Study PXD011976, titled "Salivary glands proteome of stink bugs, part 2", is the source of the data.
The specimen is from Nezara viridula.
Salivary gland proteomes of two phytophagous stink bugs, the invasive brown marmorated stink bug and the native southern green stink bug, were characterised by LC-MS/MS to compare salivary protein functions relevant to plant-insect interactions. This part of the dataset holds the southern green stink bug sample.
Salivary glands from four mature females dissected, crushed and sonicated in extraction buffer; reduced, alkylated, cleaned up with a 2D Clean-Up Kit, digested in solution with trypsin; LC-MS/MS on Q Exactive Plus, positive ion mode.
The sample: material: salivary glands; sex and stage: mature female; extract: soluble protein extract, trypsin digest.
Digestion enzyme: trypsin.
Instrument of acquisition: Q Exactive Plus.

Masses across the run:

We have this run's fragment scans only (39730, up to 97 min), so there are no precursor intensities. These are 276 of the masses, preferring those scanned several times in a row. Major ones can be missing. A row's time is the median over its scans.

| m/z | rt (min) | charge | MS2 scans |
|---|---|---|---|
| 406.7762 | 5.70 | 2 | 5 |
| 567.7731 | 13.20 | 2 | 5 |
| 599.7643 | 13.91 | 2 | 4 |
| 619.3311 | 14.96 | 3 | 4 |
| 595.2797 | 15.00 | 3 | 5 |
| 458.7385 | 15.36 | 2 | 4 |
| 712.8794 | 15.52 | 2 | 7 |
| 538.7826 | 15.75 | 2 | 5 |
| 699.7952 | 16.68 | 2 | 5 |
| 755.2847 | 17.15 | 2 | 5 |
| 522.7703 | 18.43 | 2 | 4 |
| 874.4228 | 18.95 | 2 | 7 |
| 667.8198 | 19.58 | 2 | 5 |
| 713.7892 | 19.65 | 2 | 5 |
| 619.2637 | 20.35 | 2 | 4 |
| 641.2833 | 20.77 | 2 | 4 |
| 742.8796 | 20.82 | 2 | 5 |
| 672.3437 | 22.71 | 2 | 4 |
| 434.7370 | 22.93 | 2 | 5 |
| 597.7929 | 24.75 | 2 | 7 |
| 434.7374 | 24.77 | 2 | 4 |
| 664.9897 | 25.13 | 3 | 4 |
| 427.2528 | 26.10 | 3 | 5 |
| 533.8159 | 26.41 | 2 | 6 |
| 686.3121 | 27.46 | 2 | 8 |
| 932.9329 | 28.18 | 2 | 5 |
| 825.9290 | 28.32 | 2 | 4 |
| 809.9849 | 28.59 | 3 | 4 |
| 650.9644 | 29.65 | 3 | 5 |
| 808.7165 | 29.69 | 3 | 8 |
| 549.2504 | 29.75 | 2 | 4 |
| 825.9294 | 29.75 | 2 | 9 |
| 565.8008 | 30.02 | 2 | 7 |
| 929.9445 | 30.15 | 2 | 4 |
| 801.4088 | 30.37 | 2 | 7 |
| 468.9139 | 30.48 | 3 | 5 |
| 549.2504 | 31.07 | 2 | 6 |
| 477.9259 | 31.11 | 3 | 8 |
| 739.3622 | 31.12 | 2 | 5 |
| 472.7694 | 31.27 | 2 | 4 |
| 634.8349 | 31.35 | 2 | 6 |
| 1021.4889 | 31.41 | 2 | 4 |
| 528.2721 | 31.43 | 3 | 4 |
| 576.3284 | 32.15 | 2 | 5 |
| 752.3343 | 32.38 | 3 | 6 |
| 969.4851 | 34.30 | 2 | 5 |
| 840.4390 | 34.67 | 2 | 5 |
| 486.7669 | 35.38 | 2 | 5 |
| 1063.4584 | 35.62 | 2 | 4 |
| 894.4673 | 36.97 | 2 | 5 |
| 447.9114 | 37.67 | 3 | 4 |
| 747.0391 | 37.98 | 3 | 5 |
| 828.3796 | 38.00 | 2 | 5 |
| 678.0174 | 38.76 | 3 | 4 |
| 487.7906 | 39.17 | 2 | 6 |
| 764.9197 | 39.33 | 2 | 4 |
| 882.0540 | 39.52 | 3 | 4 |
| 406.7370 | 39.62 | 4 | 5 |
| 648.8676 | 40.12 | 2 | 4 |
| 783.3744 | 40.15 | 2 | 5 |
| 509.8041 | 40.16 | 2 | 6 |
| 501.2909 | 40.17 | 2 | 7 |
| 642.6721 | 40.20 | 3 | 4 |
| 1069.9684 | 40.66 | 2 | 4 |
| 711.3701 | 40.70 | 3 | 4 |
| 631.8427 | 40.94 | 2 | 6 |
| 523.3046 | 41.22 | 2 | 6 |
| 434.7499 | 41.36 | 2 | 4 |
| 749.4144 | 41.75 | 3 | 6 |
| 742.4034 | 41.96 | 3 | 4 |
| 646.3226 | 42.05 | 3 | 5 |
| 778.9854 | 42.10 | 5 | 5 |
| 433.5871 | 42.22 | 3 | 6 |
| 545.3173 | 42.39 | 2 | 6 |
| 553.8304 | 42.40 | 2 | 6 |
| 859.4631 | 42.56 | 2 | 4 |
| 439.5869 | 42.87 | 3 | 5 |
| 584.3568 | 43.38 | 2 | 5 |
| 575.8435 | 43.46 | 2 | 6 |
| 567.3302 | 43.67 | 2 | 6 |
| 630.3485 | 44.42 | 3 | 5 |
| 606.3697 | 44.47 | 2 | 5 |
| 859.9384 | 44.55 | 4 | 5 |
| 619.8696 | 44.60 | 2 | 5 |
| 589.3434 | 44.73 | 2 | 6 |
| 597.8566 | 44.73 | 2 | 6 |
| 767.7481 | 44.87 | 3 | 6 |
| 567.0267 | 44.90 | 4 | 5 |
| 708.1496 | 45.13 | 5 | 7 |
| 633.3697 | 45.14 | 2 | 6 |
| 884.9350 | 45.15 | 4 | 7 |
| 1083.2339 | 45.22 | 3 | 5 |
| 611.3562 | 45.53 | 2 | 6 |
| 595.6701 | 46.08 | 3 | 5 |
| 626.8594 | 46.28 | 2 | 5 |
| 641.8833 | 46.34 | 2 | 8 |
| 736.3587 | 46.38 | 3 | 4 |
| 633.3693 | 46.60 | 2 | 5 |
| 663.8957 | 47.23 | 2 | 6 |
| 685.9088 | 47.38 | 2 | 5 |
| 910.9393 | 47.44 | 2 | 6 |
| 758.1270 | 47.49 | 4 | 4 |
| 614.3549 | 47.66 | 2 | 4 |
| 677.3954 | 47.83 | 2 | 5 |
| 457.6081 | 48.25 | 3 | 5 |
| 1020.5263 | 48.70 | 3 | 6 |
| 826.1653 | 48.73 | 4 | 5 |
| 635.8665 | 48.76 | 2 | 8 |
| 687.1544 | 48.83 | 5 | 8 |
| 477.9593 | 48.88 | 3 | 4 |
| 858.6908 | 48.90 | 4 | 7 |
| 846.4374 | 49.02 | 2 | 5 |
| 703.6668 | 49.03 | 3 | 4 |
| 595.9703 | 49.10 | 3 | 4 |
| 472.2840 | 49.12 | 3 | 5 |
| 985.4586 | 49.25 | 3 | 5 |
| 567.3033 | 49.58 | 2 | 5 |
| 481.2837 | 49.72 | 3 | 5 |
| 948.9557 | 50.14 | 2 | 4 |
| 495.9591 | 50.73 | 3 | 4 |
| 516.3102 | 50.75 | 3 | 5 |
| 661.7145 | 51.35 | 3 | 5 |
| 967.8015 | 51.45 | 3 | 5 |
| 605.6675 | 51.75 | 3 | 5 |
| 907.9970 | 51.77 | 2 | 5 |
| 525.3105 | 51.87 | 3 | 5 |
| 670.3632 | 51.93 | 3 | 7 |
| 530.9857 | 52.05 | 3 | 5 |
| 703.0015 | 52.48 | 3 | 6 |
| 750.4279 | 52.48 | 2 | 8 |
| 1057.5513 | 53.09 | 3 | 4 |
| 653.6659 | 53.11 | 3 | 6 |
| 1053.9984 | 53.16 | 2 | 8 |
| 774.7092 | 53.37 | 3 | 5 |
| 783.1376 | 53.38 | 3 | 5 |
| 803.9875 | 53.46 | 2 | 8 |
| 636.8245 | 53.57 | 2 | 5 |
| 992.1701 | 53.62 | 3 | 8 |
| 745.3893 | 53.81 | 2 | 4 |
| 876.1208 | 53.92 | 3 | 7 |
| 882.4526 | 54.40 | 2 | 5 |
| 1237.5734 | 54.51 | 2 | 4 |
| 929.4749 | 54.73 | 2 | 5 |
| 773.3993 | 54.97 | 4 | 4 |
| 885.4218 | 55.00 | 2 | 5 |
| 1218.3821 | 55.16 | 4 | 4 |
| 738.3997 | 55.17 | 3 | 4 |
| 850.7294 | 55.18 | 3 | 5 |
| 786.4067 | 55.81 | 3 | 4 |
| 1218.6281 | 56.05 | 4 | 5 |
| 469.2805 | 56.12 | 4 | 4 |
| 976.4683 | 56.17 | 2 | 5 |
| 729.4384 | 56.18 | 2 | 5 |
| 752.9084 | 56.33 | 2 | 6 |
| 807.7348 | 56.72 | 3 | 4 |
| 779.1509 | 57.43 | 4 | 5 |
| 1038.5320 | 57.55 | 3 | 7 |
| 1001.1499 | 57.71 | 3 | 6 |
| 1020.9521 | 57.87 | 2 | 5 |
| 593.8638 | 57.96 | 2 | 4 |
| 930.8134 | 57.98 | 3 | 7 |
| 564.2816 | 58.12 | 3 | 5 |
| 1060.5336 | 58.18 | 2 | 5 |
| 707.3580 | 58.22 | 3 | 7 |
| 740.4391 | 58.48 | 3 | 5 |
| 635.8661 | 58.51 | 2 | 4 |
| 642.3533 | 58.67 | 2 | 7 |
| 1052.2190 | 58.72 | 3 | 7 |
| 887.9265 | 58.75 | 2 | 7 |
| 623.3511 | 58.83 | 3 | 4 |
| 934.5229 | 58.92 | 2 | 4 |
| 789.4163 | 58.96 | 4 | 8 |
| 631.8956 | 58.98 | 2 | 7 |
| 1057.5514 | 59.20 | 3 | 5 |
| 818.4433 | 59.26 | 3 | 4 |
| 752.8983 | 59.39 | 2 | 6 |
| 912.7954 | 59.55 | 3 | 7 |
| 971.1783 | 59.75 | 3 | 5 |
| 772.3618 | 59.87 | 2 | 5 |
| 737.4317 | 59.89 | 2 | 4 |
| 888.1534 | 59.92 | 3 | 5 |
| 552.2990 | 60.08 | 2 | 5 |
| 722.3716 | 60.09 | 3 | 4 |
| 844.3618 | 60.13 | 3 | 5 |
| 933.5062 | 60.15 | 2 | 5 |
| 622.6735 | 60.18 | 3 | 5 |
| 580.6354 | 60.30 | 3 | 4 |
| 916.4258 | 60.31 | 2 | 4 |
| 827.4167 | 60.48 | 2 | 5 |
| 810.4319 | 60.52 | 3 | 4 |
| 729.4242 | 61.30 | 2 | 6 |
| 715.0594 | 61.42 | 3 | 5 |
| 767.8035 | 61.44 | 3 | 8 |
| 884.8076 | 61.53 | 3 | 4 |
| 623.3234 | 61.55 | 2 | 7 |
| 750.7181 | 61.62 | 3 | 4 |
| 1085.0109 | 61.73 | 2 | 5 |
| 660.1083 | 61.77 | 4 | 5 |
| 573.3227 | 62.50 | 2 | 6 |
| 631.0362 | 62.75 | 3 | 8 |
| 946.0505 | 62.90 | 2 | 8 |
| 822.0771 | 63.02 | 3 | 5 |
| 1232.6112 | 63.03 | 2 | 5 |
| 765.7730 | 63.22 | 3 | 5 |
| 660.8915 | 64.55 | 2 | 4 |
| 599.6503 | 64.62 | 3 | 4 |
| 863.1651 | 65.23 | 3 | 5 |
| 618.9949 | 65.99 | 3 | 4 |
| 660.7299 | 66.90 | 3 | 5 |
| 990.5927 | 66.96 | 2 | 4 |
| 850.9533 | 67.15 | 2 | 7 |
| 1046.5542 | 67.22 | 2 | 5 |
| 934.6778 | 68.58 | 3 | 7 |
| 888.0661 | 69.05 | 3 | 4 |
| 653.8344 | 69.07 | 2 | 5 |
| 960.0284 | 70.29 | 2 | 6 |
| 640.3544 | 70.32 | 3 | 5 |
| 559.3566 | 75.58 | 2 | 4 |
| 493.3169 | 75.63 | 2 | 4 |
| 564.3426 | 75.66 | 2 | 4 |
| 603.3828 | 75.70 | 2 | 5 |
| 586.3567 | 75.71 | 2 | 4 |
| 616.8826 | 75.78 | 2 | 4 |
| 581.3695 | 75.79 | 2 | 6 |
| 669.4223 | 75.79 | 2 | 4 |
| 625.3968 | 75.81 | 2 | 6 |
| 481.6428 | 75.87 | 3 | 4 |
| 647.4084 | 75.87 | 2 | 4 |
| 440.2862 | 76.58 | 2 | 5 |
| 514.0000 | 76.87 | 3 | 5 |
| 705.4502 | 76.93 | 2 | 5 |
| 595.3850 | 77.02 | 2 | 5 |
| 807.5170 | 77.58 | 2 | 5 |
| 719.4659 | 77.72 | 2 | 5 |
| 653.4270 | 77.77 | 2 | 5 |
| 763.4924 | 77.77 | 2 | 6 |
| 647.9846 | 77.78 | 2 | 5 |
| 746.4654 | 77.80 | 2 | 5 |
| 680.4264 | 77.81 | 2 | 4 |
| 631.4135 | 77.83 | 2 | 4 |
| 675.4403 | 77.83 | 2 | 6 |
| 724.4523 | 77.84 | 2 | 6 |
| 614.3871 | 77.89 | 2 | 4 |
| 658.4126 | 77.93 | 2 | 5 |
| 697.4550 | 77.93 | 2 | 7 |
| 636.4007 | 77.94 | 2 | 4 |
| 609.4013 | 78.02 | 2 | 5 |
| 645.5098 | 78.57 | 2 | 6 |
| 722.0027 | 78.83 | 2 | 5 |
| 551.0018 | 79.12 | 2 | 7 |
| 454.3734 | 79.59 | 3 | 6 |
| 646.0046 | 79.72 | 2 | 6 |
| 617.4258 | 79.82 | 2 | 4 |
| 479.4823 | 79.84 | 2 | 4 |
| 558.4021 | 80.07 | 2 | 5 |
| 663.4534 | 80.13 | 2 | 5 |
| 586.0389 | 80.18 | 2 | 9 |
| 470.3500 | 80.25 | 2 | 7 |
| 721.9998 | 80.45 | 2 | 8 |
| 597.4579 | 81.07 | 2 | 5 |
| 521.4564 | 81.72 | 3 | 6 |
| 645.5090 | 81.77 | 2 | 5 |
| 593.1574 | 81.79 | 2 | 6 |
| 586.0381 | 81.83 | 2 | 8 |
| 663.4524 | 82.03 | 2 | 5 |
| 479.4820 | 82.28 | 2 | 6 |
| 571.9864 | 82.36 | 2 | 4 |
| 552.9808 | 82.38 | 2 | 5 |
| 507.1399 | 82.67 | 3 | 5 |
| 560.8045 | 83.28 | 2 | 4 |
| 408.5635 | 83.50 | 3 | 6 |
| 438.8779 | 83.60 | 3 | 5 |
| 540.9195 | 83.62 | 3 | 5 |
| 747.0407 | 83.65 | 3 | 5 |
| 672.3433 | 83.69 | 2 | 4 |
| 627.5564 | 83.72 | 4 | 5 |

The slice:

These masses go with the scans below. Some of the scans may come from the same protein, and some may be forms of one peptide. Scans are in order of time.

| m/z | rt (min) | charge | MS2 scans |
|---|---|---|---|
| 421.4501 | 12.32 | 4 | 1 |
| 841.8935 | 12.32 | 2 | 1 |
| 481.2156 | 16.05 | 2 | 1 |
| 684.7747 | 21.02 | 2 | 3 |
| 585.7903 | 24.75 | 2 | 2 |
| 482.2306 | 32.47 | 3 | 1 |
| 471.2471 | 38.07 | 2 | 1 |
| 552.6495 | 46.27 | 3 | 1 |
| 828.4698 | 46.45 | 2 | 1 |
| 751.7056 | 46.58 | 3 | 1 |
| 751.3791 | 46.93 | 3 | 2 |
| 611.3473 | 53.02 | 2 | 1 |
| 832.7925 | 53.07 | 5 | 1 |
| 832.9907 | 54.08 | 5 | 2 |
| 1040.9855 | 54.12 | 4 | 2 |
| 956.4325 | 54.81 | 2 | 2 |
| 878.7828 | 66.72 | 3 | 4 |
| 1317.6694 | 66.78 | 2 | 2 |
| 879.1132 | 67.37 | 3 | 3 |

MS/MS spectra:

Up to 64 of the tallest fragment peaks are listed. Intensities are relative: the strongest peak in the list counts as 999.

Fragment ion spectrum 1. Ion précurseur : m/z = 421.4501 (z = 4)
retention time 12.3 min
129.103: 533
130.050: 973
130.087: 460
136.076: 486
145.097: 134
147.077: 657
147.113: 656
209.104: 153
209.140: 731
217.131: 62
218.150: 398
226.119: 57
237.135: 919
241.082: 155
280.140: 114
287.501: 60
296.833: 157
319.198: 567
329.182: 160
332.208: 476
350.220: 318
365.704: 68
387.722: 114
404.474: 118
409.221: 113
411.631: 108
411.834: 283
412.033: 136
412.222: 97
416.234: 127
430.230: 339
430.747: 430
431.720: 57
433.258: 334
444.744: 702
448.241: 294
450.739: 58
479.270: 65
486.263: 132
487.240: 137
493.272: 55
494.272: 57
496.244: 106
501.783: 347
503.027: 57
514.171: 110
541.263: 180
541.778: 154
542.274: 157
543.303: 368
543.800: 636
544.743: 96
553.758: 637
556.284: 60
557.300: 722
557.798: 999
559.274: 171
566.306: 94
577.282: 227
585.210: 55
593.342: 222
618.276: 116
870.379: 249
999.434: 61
Fragment assignments:
y1 +K 147.113
y2 +A 218.150
y3 +T 319.198
y4 +E 448.241
y5 +E 577.282
b2 +HV 237.135
b3 +L 350.220
b6 +TAA 593.342
b7++ +H 365.704
b9++ +C[Carbamidomethyl]T 496.244
b10++ +D 553.758
b11++ +E 618.276
y1-H2O 129.103
y1-NH3 130.087
y4-H2O 430.230
y5-H2O 559.274
y5-H2O++ 280.140
b3-H2O 332.208
b4-H2O 433.258
b4-H2O++ 217.131
b9-H2O++ 487.240
a2 209.140
int(AH) 209.104
int(HC[Carbamidomethyl]TD) 514.171
Best candidate: HVLTAAHC[Carbamidomethyl]TDEETAK - 99%
From: Peptidase S1 domain-containing protein (NEZAVI_LOCUS15962, A0A9P0HUC2)

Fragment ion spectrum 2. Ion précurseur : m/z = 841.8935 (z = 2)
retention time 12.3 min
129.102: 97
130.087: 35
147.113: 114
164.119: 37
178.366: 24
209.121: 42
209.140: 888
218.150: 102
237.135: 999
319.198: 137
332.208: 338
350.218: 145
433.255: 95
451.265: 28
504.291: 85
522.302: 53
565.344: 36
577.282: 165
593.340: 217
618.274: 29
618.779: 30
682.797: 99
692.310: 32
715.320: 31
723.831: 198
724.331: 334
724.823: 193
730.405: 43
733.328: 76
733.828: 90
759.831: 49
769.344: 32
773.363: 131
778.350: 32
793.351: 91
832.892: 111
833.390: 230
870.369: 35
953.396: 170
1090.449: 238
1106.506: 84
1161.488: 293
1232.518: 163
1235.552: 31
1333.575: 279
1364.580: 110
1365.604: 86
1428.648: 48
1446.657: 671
Same neutral mass as scan 1, in a different charge state and at about the same time. Recurring here: scan 1's b2, b3, b6, b11++, y1, y2, y3 and y5.
Fragment assignments:
y1 +K 147.113
y2 +A 218.150
y3 +T 319.198
y5 +EE 577.282
y6 +D 692.310
y7 +T 793.351
y8 +C[Carbamidomethyl] 953.396
y9 +H 1090.449
y10 +A 1161.488
y11 +A 1232.518
y12 +T 1333.575
y13 +L 1446.657
y13++ 723.831
y14++ +V 773.363
b2 +HV 237.135
b3 +L 350.218
b4 +T 451.265
b5 +A 522.302
b6 +A 593.340
b7 +H 730.405
b10 +C[Carbamidomethyl]TD 1106.506
b11 +E 1235.552
b11++ 618.274
b12 +E 1364.580
b12++ 682.797
b13++ +T 733.328
y1-H2O 129.102
y1-NH3 130.087
y13-H2O 1428.648
y13-NH3++ 715.320
b3-H2O 332.208
b4-H2O 433.255
b5-H2O 504.291
b14-H2O++ 759.831
a2 209.140
a6 565.344
precursor-H2O++ 832.892
precursor-NH3++ 833.390
b11++ M+1 618.779
y13++ M+1 724.331
b13++ M+1 733.828
Best candidate: HVLTAAHC[Carbamidomethyl]TDEETAK - 99%
From: Peptidase S1 domain-containing protein (NEZAVI_LOCUS15962, A0A9P0HUC2)

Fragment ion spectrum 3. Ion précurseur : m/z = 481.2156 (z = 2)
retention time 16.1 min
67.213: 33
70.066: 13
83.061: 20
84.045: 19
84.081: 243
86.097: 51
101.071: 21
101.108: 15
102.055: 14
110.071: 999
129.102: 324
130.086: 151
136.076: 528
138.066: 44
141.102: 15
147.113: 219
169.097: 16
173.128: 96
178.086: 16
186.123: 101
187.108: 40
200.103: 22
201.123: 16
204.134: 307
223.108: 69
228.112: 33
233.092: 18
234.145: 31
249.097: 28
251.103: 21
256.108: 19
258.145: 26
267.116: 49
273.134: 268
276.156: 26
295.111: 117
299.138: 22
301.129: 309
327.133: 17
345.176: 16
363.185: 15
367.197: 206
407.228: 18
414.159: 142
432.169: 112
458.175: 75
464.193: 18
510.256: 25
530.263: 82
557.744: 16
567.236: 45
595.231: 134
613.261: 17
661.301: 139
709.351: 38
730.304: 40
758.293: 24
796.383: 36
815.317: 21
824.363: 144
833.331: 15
Fragment assignments:
y1 +K 147.113
y2 +G 204.134
y3 +Y 367.197
y4 +Y 530.263
y5 +M 661.301
y6 +Y 824.363
b2 +HY 301.129
b3 +M 432.169
b4 +Y 595.231
b5 +Y 758.293
b6 +G 815.317
y1-H2O 129.102
y1-NH3 130.086
y2-H2O 186.123
y2-NH3 187.108
b3-H2O 414.159
a2 273.134
a4 567.236
a5 730.304
int(YM-CO) 267.116
int(YM) 295.111
int(YY-CO) 299.138
int(YY) 327.133
int(YMY) 458.175
immonium K-NH3 84.081
immonium K 101.108
immonium H 110.071
immonium Y 136.076
Best candidate: HYMYYGK - 99%
From: Peptidase S1 domain-containing protein (NEZAVI_LOCUS15962, A0A9P0HUC2)
Apparently also in the isolation window: YSAQFESK, charge 2, m/z 480.23; its peaks: y2 234.145, b2 251.103, y3 363.185, y4 510.256, y6 709.351, y7 796.383

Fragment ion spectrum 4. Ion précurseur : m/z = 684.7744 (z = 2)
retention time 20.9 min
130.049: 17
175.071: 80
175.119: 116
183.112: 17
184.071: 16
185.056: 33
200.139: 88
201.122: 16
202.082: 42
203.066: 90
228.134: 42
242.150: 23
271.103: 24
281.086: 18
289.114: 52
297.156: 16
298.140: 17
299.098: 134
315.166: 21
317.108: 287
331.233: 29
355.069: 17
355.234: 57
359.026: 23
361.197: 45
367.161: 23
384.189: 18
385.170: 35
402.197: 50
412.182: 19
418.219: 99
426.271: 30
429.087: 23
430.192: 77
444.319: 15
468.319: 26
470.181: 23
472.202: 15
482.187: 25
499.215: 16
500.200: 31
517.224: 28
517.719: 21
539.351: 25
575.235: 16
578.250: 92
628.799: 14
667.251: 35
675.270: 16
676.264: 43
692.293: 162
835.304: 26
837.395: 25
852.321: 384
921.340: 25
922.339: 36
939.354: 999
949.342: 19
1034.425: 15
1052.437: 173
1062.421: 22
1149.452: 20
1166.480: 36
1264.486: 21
Fragment assignments:
y1 +R 175.119
y2 +W 361.197
y3 +G 418.219
y4 +C[Carbamidomethyl] 578.250
y5 +N 692.293
y6 +C[Carbamidomethyl] 852.321
y7 +S 939.354
y7++ 470.181
y8 +L 1052.437
y9 +N 1166.480
b2 +DS 203.066
b3 +N 317.108
b4 +L 430.192
b5 +S 517.224
y5-NH3 675.270
y6-NH3 835.304
y7-H2O 921.340
y8-H2O 1034.425
y8-H2O++ 517.719
y9-NH3 1149.452
y9-NH3++ 575.235
b2-H2O 185.056
b3-H2O 299.098
b4-H2O 412.182
b5-H2O 499.215
b5-NH3 500.200
a2 175.071
a3 289.114
a4 402.197
precursor-NH3++ 676.264
int(LS-H2O) 183.112
int(SN-H2O) 184.071
int(NL-CO) 200.139
int(LS) 201.122
int(SN) 202.082
int(NL) 228.134
int(SNL-H2O) 297.156
int(SNL) 315.166
Best candidate: DSNLSC[Carbamidomethyl]NC[Carbamidomethyl]GWR - 99%
From: Peptidase S1 domain-containing protein (NEZAVI_LOCUS15962, A0A9P0HUC2)

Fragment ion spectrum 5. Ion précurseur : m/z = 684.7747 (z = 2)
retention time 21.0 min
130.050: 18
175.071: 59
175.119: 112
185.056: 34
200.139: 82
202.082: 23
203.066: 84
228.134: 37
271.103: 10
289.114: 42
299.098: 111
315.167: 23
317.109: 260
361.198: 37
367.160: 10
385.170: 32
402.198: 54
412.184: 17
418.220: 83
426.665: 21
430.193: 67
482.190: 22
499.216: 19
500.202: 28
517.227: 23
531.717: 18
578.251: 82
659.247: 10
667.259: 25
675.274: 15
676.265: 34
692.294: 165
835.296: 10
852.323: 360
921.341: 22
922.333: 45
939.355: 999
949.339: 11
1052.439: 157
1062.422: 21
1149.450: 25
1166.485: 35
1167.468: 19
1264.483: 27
The same precursor as scan 4 and at about the same time. The peaks in common include that scan's y2, y3, y4, y5, y6, y7, y8 and y9.
Fragment assignments:
y1 +R 175.119
y2 +W 361.198
y3 +G 418.220
y4 +C[Carbamidomethyl] 578.251
y5 +N 692.294
y6 +C[Carbamidomethyl] 852.323
y6++ 426.665
y7 +S 939.355
y8 +L 1052.439
y9 +N 1166.485
b2 +DS 203.066
b3 +N 317.109
b4 +L 430.193
b5 +S 517.227
y6-NH3 835.296
y7-H2O 921.341
y7-NH3 922.333
y9-NH3 1149.450
b2-H2O 185.056
b3-H2O 299.098
b4-H2O 412.184
b5-H2O 499.216
b5-NH3 500.202
b6-H2O 659.247
a2 175.071
a3 289.114
a4 402.198
precursor-NH3++ 676.265
int(NL-CO) 200.139
int(SN) 202.082
int(NL) 228.134
int(SNL) 315.167
Best candidate: DSNLSC[Carbamidomethyl]NC[Carbamidomethyl]GWR - 99%
From: Peptidase S1 domain-containing protein (NEZAVI_LOCUS15962, A0A9P0HUC2)

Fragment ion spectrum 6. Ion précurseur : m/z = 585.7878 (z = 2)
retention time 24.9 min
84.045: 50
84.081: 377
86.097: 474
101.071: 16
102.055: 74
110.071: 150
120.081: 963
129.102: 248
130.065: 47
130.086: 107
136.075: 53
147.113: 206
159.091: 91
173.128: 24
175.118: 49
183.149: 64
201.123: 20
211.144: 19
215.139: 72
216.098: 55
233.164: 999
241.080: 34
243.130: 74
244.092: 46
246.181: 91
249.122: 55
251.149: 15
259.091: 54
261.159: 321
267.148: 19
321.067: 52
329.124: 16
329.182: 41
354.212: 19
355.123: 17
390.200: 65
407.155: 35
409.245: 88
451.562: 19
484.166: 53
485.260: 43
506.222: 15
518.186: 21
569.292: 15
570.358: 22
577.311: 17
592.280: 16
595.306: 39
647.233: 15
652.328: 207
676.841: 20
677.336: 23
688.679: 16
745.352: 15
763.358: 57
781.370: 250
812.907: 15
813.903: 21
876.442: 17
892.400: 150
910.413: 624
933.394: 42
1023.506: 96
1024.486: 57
Fragment assignments:
y1 +K 147.113
y2 +V 246.181
y3 +Y 409.245
y5 +GE 595.306
y6 +G 652.328
y7 +E 781.370
y8 +E 910.413
y9 +L 1023.506
b2 +FL 261.159
b3 +E 390.200
y1-H2O 129.102
y1-NH3 130.086
y7-H2O 763.358
y8-H2O 892.400
a2 233.164
int(EE-H2O) 241.080
int(EGG) 244.092
int(EE) 259.091
int(GGEY) 407.155
immonium E-H2O 84.045
immonium K-NH3 84.081
immonium L/I 86.097
immonium E 102.055
immonium F 120.081
immonium Y 136.075
Best candidate: FLEEGGEYVK - 99%
From: RWD domain-containing protein (NEZAVI_LOCUS15579, A0A9P0MY12)

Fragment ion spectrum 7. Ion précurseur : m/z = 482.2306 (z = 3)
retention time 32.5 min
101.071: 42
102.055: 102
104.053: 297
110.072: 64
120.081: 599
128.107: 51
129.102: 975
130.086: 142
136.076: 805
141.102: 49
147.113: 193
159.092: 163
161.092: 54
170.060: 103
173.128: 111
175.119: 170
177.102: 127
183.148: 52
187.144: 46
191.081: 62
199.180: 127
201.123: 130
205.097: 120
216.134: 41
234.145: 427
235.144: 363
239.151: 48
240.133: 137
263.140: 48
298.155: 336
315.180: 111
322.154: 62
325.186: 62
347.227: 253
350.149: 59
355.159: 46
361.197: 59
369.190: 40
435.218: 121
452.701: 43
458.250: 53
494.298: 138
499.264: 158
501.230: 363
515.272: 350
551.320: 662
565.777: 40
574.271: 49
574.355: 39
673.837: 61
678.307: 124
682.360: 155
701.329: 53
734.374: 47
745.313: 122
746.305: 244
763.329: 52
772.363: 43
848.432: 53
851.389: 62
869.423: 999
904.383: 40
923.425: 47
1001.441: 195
Fragment assignments:
y1 +K 147.113
y2 +S 234.145
y3 +L 347.227
y4 +F 494.298
y5 +G 551.320
y6 +M 682.360
b6 763.329
y1-H2O 129.102
y1-NH3 130.086
y2-H2O 216.134
b2-H2O 239.151
b2-NH3 240.133
b2-H2O++ 120.081
b6-H2O 745.313
b6-NH3 746.305
a1 101.071
immonium E 102.055
immonium M 104.053
Best candidate: QKFDEDMGFLSK - 99%
From: RWD domain-containing protein (NEZAVI_LOCUS15579, A0A9P0MY12)

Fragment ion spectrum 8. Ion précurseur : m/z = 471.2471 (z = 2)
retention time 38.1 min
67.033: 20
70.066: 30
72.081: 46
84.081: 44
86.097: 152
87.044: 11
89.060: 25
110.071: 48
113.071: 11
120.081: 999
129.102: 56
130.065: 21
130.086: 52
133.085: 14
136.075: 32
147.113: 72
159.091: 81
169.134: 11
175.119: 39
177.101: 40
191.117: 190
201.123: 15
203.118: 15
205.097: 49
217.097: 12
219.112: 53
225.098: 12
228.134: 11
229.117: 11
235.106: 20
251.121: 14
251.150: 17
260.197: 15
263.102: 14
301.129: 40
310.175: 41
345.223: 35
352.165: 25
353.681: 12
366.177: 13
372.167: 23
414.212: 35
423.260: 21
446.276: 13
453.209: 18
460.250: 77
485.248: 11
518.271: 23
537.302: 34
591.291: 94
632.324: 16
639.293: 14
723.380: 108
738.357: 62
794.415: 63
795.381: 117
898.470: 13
Fragment assignments:
y1 +K 147.113
y2 +Y 310.175
y3 +L 423.260
y4 +N 537.302
y5 +W 723.380
y6 +A 794.415
b2 +FA 219.112
b5 +WNL 632.324
b6 +Y 795.381
y1-H2O 129.102
y1-NH3 130.086
y5-NH3++ 353.681
a2 191.117
int(NL) 228.134
int(WN) 301.129
int(AWN) 372.167
int(WNL) 414.212
int(AWNL) 485.248
immonium K-NH3 84.081
immonium L/I 86.097
immonium F 120.081
immonium Y 136.075
immonium W 159.091
Best candidate: FAWNLYK - 99%
From: Serpin domain-containing protein (NEZAVI_LOCUS7017, A0A9P0H802)

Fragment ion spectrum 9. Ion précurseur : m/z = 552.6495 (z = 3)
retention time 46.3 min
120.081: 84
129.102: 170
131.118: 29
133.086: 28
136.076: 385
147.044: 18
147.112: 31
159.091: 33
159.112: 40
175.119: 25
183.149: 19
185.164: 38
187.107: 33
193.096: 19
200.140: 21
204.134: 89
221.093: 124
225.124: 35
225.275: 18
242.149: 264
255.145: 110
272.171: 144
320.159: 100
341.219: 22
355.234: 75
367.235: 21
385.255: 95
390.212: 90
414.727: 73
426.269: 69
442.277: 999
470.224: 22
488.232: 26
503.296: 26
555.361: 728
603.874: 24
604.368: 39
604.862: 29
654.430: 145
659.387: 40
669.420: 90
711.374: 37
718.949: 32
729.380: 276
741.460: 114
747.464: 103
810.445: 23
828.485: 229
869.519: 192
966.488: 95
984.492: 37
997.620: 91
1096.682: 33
Fragment assignments:
y1 +R 175.119
y2 +P 272.171
y3 +L 385.255
y4 +G 442.277
y5 +L 555.361
y6 +V 654.430
y7 +S 741.460
y8 +S 828.485
b2 +IQ 242.149
b3 +L 355.234
b4 +A 426.269
b7 +TSD 729.380
y2-NH3 255.145
b2-NH3 225.124
b10-H2O 984.492
int(VS-CO) 159.112
int(VS) 187.107
Best candidate: IQLATSDVSSVLGLPR - 99%
From: Tektin-1 (NEZAVI_LOCUS11064, A0A9P0MTN9)

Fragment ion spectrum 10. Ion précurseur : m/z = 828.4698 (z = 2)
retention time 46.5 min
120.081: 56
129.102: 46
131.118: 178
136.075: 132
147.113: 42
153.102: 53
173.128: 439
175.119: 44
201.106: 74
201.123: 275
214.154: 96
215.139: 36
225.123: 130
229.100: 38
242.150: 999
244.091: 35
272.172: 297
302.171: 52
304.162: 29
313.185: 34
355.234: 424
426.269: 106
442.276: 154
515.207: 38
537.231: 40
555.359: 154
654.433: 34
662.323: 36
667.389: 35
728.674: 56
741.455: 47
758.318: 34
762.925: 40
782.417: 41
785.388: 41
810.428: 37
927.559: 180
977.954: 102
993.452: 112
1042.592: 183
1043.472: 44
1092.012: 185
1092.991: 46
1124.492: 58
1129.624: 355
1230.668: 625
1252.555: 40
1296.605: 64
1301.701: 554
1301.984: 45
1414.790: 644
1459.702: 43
The same neutral mass as scan 9, at another charge and at about the same time. Shared peaks include scan 9's b3, b4, y1, y2, y4, y5, y6 and y7.
Fragment assignments:
y1 +R 175.119
y2 +P 272.172
y4 +GL 442.276
y5 +L 555.359
y6 +V 654.433
y7 +S 741.455
y9 +VS 927.559
y10 +D 1042.592
y11 +S 1129.624
y12 +T 1230.668
y13 +A 1301.701
y14 +L 1414.790
b2 +IQ 242.150
b3 +L 355.234
b4 +A 426.269
y15-H2O++ 762.925
b2-NH3 225.123
b8-H2O 810.428
a2 214.154
int(QLA) 313.185
Best candidate: IQLATSDVSSVLGLPR - 99%
From: Tektin-1 (NEZAVI_LOCUS11064, A0A9P0MTN9)

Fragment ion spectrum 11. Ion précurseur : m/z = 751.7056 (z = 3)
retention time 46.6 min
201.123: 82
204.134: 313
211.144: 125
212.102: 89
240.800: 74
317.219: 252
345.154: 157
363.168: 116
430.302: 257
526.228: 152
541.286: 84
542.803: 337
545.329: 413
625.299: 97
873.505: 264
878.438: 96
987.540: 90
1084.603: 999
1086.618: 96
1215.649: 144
Fragment assignments:
y2 +GK 204.134
y3 +L 317.219
y4 +L 430.302
y5 +N[Deamidated] 545.329
y8 +SQL 873.505
y9 +N 987.540
y10 +P 1084.603
y10++ 542.803
y11 +M 1215.649
b3 +FSQ 363.168
b4 +Y 526.228
b5 +V 625.299
b8 +GPV 878.438
b3-H2O 345.154
int(PN) 212.102
Best candidate: FSQYVGPVC[Carbamidomethyl]MPNSQLN[Deamidated]LLGK - 98%
From: Peptidase S1 domain-containing protein (NEZAVI_LOCUS15962, A0A9P0HUC2)

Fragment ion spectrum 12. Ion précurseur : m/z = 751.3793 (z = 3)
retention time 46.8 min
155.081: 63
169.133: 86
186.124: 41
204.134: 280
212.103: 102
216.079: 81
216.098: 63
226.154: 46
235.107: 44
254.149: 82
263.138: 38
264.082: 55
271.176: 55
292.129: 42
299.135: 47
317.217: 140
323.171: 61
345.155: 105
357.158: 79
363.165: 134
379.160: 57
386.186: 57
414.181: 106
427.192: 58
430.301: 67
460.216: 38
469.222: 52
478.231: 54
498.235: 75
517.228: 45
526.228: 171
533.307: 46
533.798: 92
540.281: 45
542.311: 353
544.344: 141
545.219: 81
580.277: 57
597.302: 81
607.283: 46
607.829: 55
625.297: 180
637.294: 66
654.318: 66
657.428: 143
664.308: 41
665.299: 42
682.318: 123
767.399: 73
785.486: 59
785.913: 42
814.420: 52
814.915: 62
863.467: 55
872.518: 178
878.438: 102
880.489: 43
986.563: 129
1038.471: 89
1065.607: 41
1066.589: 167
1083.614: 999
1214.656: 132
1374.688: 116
Against scan 11, the neutral mass is about 0.98 Da lighter. Recurring here: scan 11's b3, b4, b5, b8, y2, y3 and y4. Shifted by that mass, divided by the ion's charge: that scan's y5 to 544.344, y8 to 872.518, y9 to 986.563, y10 to 1083.614, y10++ to 542.311.
Fragment assignments:
y2 +GK 204.134
y3 +L 317.217
y4 +L 430.301
y5 +N 544.344
y6 +L 657.428
y7 +Q 785.486
y8 +S 872.518
y9 +N 986.563
y10 +P 1083.614
y10++ 542.311
y11 +M 1214.656
y11++ 607.829
y12 +C[Carbamidomethyl] 1374.688
y14++ +PV 785.913
y15++ +G 814.420
b2 +FS 235.107
b3 +Q 363.165
b4 +Y 526.228
b5 +V 625.297
b6 +G 682.318
b8 +PV 878.438
b9 +C[Carbamidomethyl] 1038.471
y2-H2O 186.124
y10-H2O 1065.607
y10-NH3 1066.589
y10-H2O++ 533.307
y10-NH3++ 533.798
b3-H2O 345.155
b5-H2O 607.283
b6-H2O 664.308
a4 498.235
a5 597.302
int(GP) 155.081
int(PN) 212.103
int(SQ) 216.098
int(VGP) 254.149
int(YV) 263.138
int(QY) 292.129
int(PNS) 299.135
int(PVC[Carbamidomethyl]) 357.158
int(SQY) 379.160
int(GPVC[Carbamidomethyl]) 414.181
int(PNSQ) 427.192
int(SQYV) 478.231
int(PNSQL) 540.281
int(PNSQLN) 654.318
y15++ M+1 814.915
Best candidate: FSQYVGPVC[Carbamidomethyl]MPNSQLNLLGK - 99%
From: Peptidase S1 domain-containing protein (NEZAVI_LOCUS15962, A0A9P0HUC2)

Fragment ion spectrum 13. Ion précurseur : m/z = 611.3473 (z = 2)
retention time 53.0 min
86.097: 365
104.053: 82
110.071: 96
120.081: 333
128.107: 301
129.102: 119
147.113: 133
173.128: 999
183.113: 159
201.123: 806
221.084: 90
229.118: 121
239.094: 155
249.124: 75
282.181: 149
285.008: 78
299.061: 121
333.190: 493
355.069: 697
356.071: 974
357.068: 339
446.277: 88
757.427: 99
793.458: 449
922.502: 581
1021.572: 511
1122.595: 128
Fragment assignments:
y1 +K 147.113
y2 +W 333.190
y3 +I 446.277
y6 +SFL 793.458
y7 +E 922.502
y8 +V 1021.572
b2 +VT 201.123
y1-H2O 129.102
b2-H2O 183.113
b3-H2O 282.181
a2 173.128
int(VE) 229.118
immonium L/I 86.097
immonium F 120.081
Best candidate: VTVESFLIWK - 99%
From: RWD domain-containing protein (NEZAVI_LOCUS15579, A0A9P0MY12)

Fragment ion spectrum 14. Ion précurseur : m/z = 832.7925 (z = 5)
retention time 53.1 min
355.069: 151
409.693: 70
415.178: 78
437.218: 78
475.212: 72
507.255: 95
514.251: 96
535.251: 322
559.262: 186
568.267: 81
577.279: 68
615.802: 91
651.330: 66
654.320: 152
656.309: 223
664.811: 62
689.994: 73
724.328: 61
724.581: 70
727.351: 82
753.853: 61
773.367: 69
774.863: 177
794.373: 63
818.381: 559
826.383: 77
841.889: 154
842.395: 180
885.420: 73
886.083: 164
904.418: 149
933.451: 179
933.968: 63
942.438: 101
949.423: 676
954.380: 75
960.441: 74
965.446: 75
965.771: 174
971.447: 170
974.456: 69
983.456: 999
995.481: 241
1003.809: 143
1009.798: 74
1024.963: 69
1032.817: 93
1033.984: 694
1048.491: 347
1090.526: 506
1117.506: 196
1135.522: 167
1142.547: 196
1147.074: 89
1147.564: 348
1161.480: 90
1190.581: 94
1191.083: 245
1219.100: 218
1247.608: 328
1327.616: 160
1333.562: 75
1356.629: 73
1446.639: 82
Relative to scan 2, this peptide measures about 2477.15 Da heavier. Shared peaks include that scan's y5, y10, y12, y13 and y14++.
Fragment assignments:
y5 577.279
y10 1161.480
y12 +TA 1333.562
y13 +L 1446.639
y14++ +V 773.367
y15++ +H 841.889
y17++ +PW 983.456
y18++ +T 1033.984
y19++ +I 1090.526
y19+++ 727.351
y20++ +I 1147.074
y21++ +S 1190.581
y22++ +G 1219.100
y23++ +G 1247.608
y24++ +C[Carbamidomethyl] 1327.616
y24+++ 885.420
y25+++ +G 904.418
y26+++ +N 942.438
y27+++ +S 971.447
b4 535.251
b6 +PW 818.381
b6++ 409.693
b7 +M 949.423
b7++ 475.212
b8 +V 1048.491
b9 +S 1135.522
b9++ 568.267
b13++ 753.853
y5-H2O 559.262
y17-H2O++ 974.456
y18-H2O++ 1024.963
b9-H2O 1117.506
b10-H2O++ 615.802
a4 507.255
int(PWM) 415.178
int(PWMV) 514.251
y15++ M+1 842.395
y21++ M+1 1191.083
Best candidate: KNEYPWMVSLSNGC[Carbamidomethyl]GGSIITPWHVLTAAHC[Carbamidomethyl]TDEETAK - 99%
From: Peptidase S1 domain-containing protein (NEZAVI_LOCUS15962, A0A9P0HUC2)

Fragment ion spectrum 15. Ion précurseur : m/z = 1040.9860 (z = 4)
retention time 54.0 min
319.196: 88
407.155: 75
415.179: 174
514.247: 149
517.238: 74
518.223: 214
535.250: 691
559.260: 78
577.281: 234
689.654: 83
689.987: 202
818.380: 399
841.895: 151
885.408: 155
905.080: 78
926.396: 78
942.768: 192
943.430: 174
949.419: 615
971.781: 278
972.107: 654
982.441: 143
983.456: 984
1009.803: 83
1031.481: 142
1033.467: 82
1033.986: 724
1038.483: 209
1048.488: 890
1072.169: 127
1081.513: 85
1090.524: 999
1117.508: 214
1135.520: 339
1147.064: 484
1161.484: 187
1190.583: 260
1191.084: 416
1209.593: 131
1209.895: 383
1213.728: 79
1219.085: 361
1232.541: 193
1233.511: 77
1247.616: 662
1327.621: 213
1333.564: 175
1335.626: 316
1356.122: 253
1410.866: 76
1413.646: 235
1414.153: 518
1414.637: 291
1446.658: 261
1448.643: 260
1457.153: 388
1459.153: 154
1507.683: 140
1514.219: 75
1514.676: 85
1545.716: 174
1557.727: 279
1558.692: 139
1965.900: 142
Compared with scan 14, the neutral mass is about 0.99 Da heavier. Recurring here: scan 14's y18++, y19++, y20++, y21++, y22++, y23++, y24++ and y24+++. Moved by the same mass, divided by the ion's charge: that scan's y26+++ to 942.768, y27+++ to 971.781.
Fragment assignments:
y3 +TAK 319.196
y5 +EE 577.281
y10 1161.484
y12 +TA 1333.564
y13 +L 1446.658
y14 +V 1545.716
y15++ +H 841.895
y17 +PW 1965.900
y17++ 983.456
y18++ +T 1033.986
y18+++ 689.654
y19++ +I 1090.524
y20++ +I 1147.064
y21++ +S 1190.583
y22++ +G 1219.085
y23++ +G 1247.616
y24++ +C[Carbamidomethyl] 1327.621
y24+++ 885.408
y25++ +G 1356.122
y26++ +N[Deamidated] 1413.646
y26+++ 942.768
y27++ +S 1457.153
y27+++ 971.781
y29+++ +SL 1038.483
b4 535.250
b6 +PW 818.380
b7 +M 949.419
b8 +V 1048.488
b9 +S 1135.520
b11 +LS 1335.626
b13 +N[Deamidated]G 1507.683
y19-H2O++ 1081.513
y27-NH3++ 1448.643
b4-H2O 517.238
b4-NH3 518.223
b8-NH3 1031.481
b9-H2O 1117.508
b9-H2O++ 559.260
b17-NH3++ 926.396
b18-H2O++ 982.441
int(NEY) 407.155
int(PWM) 415.179
int(PWMV) 514.247
y18+++ M+1 689.987
y27+++ M+1 972.107
y21++ M+1 1191.084
y26++ M+1 1414.153
Best candidate: KNEYPWMVSLSN[Deamidated]GC[Carbamidomethyl]GGSIITPWHVLTAAHC[Carbamidomethyl]TDEETAK - 90%
From: Peptidase S1 domain-containing protein (NEZAVI_LOCUS15962, A0A9P0HUC2)

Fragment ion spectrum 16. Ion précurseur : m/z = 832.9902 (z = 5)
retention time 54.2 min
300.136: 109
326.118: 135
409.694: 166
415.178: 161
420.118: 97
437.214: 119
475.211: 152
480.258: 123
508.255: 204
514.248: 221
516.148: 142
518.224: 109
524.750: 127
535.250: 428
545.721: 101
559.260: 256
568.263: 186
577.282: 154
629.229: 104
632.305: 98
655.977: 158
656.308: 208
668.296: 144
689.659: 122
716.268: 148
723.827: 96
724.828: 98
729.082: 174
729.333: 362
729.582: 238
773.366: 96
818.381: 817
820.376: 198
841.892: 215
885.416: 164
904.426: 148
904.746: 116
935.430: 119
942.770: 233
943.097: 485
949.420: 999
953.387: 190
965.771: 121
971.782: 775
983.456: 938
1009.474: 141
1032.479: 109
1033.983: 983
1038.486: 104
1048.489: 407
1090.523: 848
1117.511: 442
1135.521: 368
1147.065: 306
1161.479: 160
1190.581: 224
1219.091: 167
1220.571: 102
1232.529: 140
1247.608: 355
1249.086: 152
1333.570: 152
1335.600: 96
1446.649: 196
The same neutral mass as scan 15, in a different charge state and at about the same time. Shared peaks include that scan's y20++, y21++, y22++, y23++, y24+++, y26+++, y27+++ and y29+++.
Fragment assignments:
y5 577.282
y8 +C[Carbamidomethyl]TD 953.387
y9++ +H 545.721
y10 +A 1161.479
y11 +A 1232.529
y12 +T 1333.570
y13 +L 1446.649
y13++ 723.827
y14++ +V 773.366
y15++ +H 841.892
y17++ +PW 983.456
y17+++ 655.977
y18++ +T 1033.983
y18+++ 689.659
y19++ +I 1090.523
y20++ +I 1147.065
y21++ +S 1190.581
y22++ +G 1219.091
y23++ +G 1247.608
y24+++ +C[Carbamidomethyl] 885.416
y25+++ +G 904.426
y26+++ +N[Deamidated] 942.770
y27+++ +S 971.782
y28+++ +L 1009.474
y29+++ +S 1038.486
b4 535.250
b5 +P 632.305
b6 +W 818.381
b6++ 409.694
b7 +M 949.420
b7++ 475.211
b8 +V 1048.489
b8++ 524.750
b9 +S 1135.521
b9++ 568.263
b4-NH3 518.224
b9-H2O 1117.511
b9-H2O++ 559.260
int(PWM) 415.178
int(SN[Deamidated]GC[Carbamidomethyl]) 420.118
int(PWMV) 514.248
y17+++ M+1 656.308
y26+++ M+1 943.097
Best candidate: KNEYPWMVSLSN[Deamidated]GC[Carbamidomethyl]GGSIITPWHVLTAAHC[Carbamidomethyl]TDEETAK - 85%; alternatively KNEYPWMVSLSNGC[Carbamidomethyl]GGSIITPWHVLTAAHC[Carbamidomethyl]TDEETAK at M+1 - 5%
The extra dalton could be deamidation or an isotope peak.
From: Peptidase S1 domain-containing protein (NEZAVI_LOCUS15962, A0A9P0HUC2)

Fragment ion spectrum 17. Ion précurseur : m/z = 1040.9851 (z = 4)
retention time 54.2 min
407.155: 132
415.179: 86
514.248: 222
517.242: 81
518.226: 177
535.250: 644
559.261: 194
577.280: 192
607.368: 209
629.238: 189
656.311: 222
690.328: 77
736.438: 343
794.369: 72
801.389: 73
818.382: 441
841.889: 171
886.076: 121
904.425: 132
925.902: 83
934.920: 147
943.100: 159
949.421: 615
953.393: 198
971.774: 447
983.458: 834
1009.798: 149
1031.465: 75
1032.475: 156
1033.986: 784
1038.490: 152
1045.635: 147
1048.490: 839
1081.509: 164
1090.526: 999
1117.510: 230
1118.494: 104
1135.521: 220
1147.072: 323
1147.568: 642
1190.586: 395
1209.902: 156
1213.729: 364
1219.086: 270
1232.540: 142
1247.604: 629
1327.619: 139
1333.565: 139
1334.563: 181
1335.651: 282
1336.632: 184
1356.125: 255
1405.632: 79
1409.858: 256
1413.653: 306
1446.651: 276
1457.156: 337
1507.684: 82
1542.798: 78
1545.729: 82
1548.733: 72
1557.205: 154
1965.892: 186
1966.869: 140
Same neutral mass as scan 16, at another charge and at about the same time. Recurring here: that scan's y19++, y20++, y21++, y22++, y23++, y25+++, y27+++ and y29+++.
Fragment assignments:
y5 577.280
y8 +C[Carbamidomethyl]TD 953.393
y11 +AAH 1232.540
y12 +T 1333.565
y13 +L 1446.651
y14 +V 1545.729
y15++ +H 841.889
y16++ +W 934.920
y17 +P 1965.892
y17++ 983.458
y18++ +T 1033.986
y19++ +I 1090.526
y20++ +I 1147.072
y21++ +S 1190.586
y22++ +G 1219.086
y23++ +G 1247.604
y24++ +C[Carbamidomethyl] 1327.619
y25++ +G 1356.125
y25+++ 904.425
y26++ +N[Deamidated] 1413.653
y27++ +S 1457.156
y27+++ 971.774
y29++ +SL 1557.205
y29+++ 1038.490
b4 535.250
b6 +PW 818.382
b7 +M 949.421
b8 +V 1048.490
b9 +S 1135.521
b11 +LS 1335.651
b13 +N[Deamidated]G 1507.684
y5-H2O 559.261
y19-H2O++ 1081.509
y29-NH3++ 1548.733
b4-H2O 517.242
b4-NH3 518.226
b8-NH3 1031.465
b9-H2O 1117.510
b9-NH3 1118.494
b17-H2O++ 925.902
int(NEY) 407.155
int(PWM) 415.179
int(PWMV) 514.248
y20++ M+1 1147.568
y12 M+1 1334.563
Best candidate: KNEYPWMVSLSN[Deamidated]GC[Carbamidomethyl]GGSIITPWHVLTAAHC[Carbamidomethyl]TDEETAK - 95%
From: Peptidase S1 domain-containing protein (NEZAVI_LOCUS15962, A0A9P0HUC2)

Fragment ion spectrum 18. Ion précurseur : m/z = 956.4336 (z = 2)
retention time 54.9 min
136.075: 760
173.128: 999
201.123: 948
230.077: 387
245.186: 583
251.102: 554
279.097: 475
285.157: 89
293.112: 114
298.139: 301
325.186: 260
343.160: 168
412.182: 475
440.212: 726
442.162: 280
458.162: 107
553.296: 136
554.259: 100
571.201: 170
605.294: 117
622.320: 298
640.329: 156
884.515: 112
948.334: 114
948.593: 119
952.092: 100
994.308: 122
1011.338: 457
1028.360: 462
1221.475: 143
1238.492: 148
Fragment assignments:
y2 +IL 245.186
y8 884.515
b2 +DY 279.097
b3 +Y 442.162
b4 +E 571.201
b8 1028.360
b10 +PI 1238.492
b8-NH3 1011.338
b10-NH3 1221.475
a2 251.102
int(IS-CO) 173.128
int(IS) 201.123
int(ND) 230.077
int(YE) 293.112
int(NPI) 325.186
int(IND) 343.160
int(DNPI) 440.212
int(NNDN) 458.162
int(PINDI) 553.296
int(PINDIS) 640.329
immonium Y 136.075
Best candidate: DYYENNDNPINDISIL - 90%
From: Peptidase S1 domain-containing protein (NEZAVI_LOCUS15962, A0A9P0HUC2)

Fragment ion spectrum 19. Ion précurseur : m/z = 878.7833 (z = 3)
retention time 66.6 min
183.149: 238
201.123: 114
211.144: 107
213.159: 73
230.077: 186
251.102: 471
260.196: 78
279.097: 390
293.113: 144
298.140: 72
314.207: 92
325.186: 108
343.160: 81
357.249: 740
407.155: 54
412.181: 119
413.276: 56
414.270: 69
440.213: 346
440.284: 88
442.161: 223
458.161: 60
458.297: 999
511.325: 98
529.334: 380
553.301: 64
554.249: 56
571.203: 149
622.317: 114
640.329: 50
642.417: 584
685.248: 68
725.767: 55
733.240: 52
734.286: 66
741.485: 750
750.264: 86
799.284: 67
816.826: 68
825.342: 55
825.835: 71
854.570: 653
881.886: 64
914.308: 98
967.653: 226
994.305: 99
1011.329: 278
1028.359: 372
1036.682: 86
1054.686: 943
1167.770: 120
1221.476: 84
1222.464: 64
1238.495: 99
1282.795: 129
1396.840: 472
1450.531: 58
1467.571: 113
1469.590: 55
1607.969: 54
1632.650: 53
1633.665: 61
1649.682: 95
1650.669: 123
Compared with scan 18, the neutral mass is about 722.48 Da heavier. The peaks in common include scan 18's b2, b3, b4, b8 and b10. Moved by the same mass: that scan's y2 to 967.653 (y9 here).
Fragment assignments:
y2 +IK 260.196
y3 +P 357.249
y4 +T 458.297
y5 +A 529.334
y6 +L 642.417
y7 +V 741.485
y8 +L 854.570
y9 +I 967.653
y10 +S 1054.686
y11 +I 1167.770
y12 +D 1282.795
y13 +N 1396.840
b2 +DY 279.097
b3 +Y 442.161
b4 +E 571.203
b5 +N 685.248
b6 +N 799.284
b7 +D 914.308
b8 +N 1028.359
b10 +PI 1238.495
b12 +ND 1467.571
y4-H2O 440.284
y5-H2O 511.325
y10-H2O 1036.682
b8-NH3 1011.329
b10-NH3 1221.476
b12-NH3 1450.531
b14-H2O 1649.682
a2 251.102
int(PI-CO) 183.149
int(IS) 201.123
int(PI) 211.144
int(LV) 213.159
int(ND) 230.077
int(YE) 293.113
int(ISI) 314.207
int(NPI) 325.186
int(IND) 343.160
int(YEN) 407.155
int(SILV) 413.276
int(DNPI) 440.213
int(NNDN) 458.161
int(PINDI) 553.301
int(PINDIS) 640.329
Best candidate: DYYENNDNPINDISILVLATPIK - 99%
From: Peptidase S1 domain-containing protein (NEZAVI_LOCUS15962, A0A9P0HUC2)

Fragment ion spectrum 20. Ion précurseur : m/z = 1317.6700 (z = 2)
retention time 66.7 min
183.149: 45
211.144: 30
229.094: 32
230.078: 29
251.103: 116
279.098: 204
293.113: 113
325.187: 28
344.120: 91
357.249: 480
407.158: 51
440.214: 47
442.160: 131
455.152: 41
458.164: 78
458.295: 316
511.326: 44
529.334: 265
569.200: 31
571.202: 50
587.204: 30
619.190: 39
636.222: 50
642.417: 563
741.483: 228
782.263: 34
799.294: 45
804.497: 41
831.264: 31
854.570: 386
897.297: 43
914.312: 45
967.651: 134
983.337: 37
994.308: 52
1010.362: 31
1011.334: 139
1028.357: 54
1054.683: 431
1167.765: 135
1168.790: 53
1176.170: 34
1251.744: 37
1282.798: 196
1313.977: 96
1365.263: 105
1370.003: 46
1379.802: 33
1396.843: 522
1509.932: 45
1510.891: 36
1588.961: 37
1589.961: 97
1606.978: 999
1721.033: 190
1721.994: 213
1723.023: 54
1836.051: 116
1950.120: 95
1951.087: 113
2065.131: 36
The same neutral mass as scan 19, in a different charge state and at about the same time. Recurring here: that scan's y6, y7, y8, y9, y10, y11, y12 and y13.
Fragment assignments:
y3 +PIK 357.249
y4 +T 458.295
y5 +A 529.334
y6 +L 642.417
y7 +V 741.483
y8 +L 854.570
y9 +I 967.651
y10 +S 1054.683
y11 +I 1167.765
y12 +D 1282.798
y13 +N 1396.843
y14 +I 1509.932
y15 +P 1606.978
y16 +N 1721.033
y17 +D 1836.051
b2 +DY 279.098
b3 +Y 442.160
b4 +E 571.202
b6 +NN 799.294
b7 +D 914.312
b8 +N 1028.357
y5-H2O 511.326
y13-NH3 1379.802
y15-H2O 1588.961
y15-NH3 1589.961
b6-NH3 782.263
b7-NH3 897.297
b8-NH3 1011.334
a2 251.103
int(PI-CO) 183.149
int(PI) 211.144
int(NN) 229.094
int(ND) 230.078
int(YE) 293.113
int(NPI) 325.187
int(NND) 344.120
int(YEN) 407.158
int(DNPI) 440.214
int(NNDN) 458.164
Best candidate: DYYENNDNPINDISILVLATPIK - 99%
From: Peptidase S1 domain-containing protein (NEZAVI_LOCUS15962, A0A9P0HUC2)

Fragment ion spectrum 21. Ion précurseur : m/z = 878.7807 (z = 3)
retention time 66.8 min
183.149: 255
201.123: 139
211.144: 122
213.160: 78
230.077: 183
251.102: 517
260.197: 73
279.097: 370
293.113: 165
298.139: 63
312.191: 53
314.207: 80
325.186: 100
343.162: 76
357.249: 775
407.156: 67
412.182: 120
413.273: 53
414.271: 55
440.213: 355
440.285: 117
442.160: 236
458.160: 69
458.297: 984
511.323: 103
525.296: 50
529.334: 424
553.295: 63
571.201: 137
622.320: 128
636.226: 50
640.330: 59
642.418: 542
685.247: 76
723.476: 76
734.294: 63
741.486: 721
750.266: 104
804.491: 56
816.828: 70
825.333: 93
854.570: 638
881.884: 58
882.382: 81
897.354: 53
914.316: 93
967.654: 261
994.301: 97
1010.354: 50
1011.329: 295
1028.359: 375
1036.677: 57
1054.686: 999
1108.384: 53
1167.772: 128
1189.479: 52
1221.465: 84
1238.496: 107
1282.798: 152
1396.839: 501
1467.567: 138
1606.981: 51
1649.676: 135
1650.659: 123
The same neutral mass as scan 20, in a different charge state and at about the same time. Recurring here: that scan's y7, y8, y9, y10, y11, y12, y13 and y15.
Fragment assignments:
y2 +IK 260.197
y3 +P 357.249
y4 +T 458.297
y5 +A 529.334
y6 +L 642.418
y7 +V 741.486
y8 +L 854.570
y9 +I 967.654
y10 +S 1054.686
y11 +I 1167.772
y12 +D 1282.798
y13 +N 1396.839
y15 +PI 1606.981
b2 +DY 279.097
b3 +Y 442.160
b4 +E 571.201
b5 +N 685.247
b7 +ND 914.316
b8 +N 1028.359
b10 +PI 1238.496
b12 +ND 1467.567
y4-H2O 440.285
y5-H2O 511.323
y7-H2O 723.476
y10-H2O 1036.677
b8-H2O 1010.354
b8-NH3 1011.329
b9-NH3 1108.384
b10-NH3 1221.465
b14-H2O 1649.676
b14-NH3 1650.659
a2 251.102
int(PI-CO) 183.149
int(IS) 201.123
int(PI) 211.144
int(LV) 213.160
int(ND) 230.077
int(YE) 293.113
int(TPI) 312.191
int(ISI) 314.207
int(NPI) 325.186
int(IND) 343.162
int(YEN) 407.156
int(SILV) 413.273
int(DNPI) 440.213
int(NNDN) 458.160
int(PINDI) 553.295
int(PINDIS) 640.330
Best candidate: DYYENNDNPINDISILVLATPIK - 99%
From: Peptidase S1 domain-containing protein (NEZAVI_LOCUS15962, A0A9P0HUC2)

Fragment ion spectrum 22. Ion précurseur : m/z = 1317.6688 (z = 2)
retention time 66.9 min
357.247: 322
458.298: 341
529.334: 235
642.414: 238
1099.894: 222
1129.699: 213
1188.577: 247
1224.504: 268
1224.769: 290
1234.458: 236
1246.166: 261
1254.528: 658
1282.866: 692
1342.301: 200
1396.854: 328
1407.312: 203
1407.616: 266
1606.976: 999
Same precursor as scan 20 and at about the same time. Recurring here: that scan's y3, y4, y5, y6, y13 and y15.
Fragment assignments:
y3 +PIK 357.247
y4 +T 458.298
y5 +A 529.334
y6 +L 642.414
y13 1396.854
y15 +PI 1606.976
Best candidate: DYYENNDNPINDISILVLATPIK - 90%
From: Peptidase S1 domain-containing protein (NEZAVI_LOCUS15962, A0A9P0HUC2)

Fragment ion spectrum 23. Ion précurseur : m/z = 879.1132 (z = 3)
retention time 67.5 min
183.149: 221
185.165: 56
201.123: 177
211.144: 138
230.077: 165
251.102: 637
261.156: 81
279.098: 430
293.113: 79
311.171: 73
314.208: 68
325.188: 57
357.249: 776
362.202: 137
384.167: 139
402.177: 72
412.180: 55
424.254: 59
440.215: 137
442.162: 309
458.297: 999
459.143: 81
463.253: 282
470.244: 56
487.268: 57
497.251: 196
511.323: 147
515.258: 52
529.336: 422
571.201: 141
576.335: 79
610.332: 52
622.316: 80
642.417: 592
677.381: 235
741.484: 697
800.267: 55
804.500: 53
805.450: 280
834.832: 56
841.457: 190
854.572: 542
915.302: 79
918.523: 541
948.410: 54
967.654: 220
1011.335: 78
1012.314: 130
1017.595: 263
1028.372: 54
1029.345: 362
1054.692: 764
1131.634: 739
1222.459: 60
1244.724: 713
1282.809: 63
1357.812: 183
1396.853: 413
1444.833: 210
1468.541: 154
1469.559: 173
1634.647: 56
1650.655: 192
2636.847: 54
Relative to scan 19, this peptide measures about 0.99 Da heavier. The peaks in common include scan 19's y5, y6, y7, y8, y9, y10, y12 and y13. Shifted by that mass: that scan's b6 to 800.267, b7 to 915.302, b8 to 1029.345, b12 to 1468.541.
Fragment assignments:
y3 +PIK 357.249
y4 +T 458.297
y5 +A 529.336
y6 +L 642.417
y7 +V 741.484
y8 +L 854.572
y9 +I 967.654
y10 +S 1054.692
y12 +DI 1282.809
y13 +N 1396.853
y17++ 918.523
b2 +DY 279.098
b3 +Y 442.162
b4 +E 571.201
b6 +NN[Deamidated] 800.267
b7 +D 915.302
b8 +N 1029.345
b12 1468.541
y5-H2O 511.323
b8-H2O 1011.335
b8-NH3 1012.314
b10-NH3 1222.459
b14-H2O 1650.655
a2 251.102
int(PI-CO) 183.149
int(IS) 201.123
int(PI) 211.144
int(NN[Deamidated]) 230.077
int(YE) 293.113
int(ISI) 314.208
int(NPI) 325.188
int(DNPI) 440.215
int(NN[Deamidated]DN) 459.143
Best candidate: DYYENN[Deamidated]DNPINDISILVLATPIK - 60%; alternatively DYYEN[Deamidated]NDNPINDISILVLATPIK - 35%
The peaks do not settle the modification site.
From: Peptidase S1 domain-containing protein (NEZAVI_LOCUS15962, A0A9P0HUC2)

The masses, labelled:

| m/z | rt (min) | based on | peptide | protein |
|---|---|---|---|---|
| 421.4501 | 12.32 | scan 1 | HVLTAAHC[Carbamidomethyl]TDEETAK | Peptidase S1 domain-containing protein (A0A9P0HUC2) |
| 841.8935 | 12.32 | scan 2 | HVLTAAHC[Carbamidomethyl]TDEETAK | Peptidase S1 domain-containing protein (A0A9P0HUC2) |
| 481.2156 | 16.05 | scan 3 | HYMYYGK | Peptidase S1 domain-containing protein (A0A9P0HUC2) |
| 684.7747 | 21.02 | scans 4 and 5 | DSNLSC[Carbamidomethyl]NC[Carbamidomethyl]GWR | Peptidase S1 domain-containing protein (A0A9P0HUC2) |
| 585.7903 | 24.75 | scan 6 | FLEEGGEYVK | RWD domain-containing protein (A0A9P0MY12) |
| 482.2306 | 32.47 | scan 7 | QKFDEDMGFLSK | RWD domain-containing protein (A0A9P0MY12) |
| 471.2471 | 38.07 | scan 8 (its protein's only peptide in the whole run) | FAWNLYK | Serpin domain-containing protein (A0A9P0H802) (rests on one peptide) |
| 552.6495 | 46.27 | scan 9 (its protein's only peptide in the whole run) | IQLATSDVSSVLGLPR | Tektin-1 (A0A9P0MTN9) (rests on one peptide) |
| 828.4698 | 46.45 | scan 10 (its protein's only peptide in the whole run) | IQLATSDVSSVLGLPR | Tektin-1 (A0A9P0MTN9) (rests on one peptide) |
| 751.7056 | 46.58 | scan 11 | FSQYVGPVC[Carbamidomethyl]MPNSQLN[Deamidated]LLGK | Peptidase S1 domain-containing protein (A0A9P0HUC2) |
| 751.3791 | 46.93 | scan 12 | FSQYVGPVC[Carbamidomethyl]MPNSQLNLLGK | Peptidase S1 domain-containing protein (A0A9P0HUC2) |
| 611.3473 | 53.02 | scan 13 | VTVESFLIWK | RWD domain-containing protein (A0A9P0MY12) |
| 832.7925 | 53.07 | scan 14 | KNEYPWMVSLSNGC[Carbamidomethyl]GGSIITPWHVLTAAHC[Carbamidomethyl]TDEETAK | Peptidase S1 domain-containing protein (A0A9P0HUC2) |
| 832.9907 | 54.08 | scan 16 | KNEYPWMVSLSN[Deamidated]GC[Carbamidomethyl]GGSIITPWHVLTAAHC[Carbamidomethyl]TDEETAK | Peptidase S1 domain-containing protein (A0A9P0HUC2) |
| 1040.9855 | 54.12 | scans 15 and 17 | KNEYPWMVSLSN[Deamidated]GC[Carbamidomethyl]GGSIITPWHVLTAAHC[Carbamidomethyl]TDEETAK | Peptidase S1 domain-containing protein (A0A9P0HUC2) |
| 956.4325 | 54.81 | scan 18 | DYYENNDNPINDISIL | Peptidase S1 domain-containing protein (A0A9P0HUC2) |
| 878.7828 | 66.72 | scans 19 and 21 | DYYENNDNPINDISILVLATPIK | Peptidase S1 domain-containing protein (A0A9P0HUC2) |
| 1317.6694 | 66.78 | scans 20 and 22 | DYYENNDNPINDISILVLATPIK | Peptidase S1 domain-containing protein (A0A9P0HUC2) |
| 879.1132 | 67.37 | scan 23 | DYYENN[Deamidated]DNPINDISILVLATPIK (site uncertain) | Peptidase S1 domain-containing protein (A0A9P0HUC2) |

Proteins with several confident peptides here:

- Scans 1, 2, 3, 4, 5, 11, 12, 14, 15, 16, 17, 18, 19, 20, 21, 22 and 23: 7 peptides of Peptidase S1 domain-containing protein (NEZAVI_LOCUS15962, A0A9P0HUC2). These scans cover residues 24-34, 47-83, 92-98 and 116-158 of its 304 residues.
- Scans 6, 7 and 13: 3 peptides of RWD domain-containing protein (NEZAVI_LOCUS15579, A0A9P0MY12). These scans cover residues 147-168 and 197-206 of its 229 residues.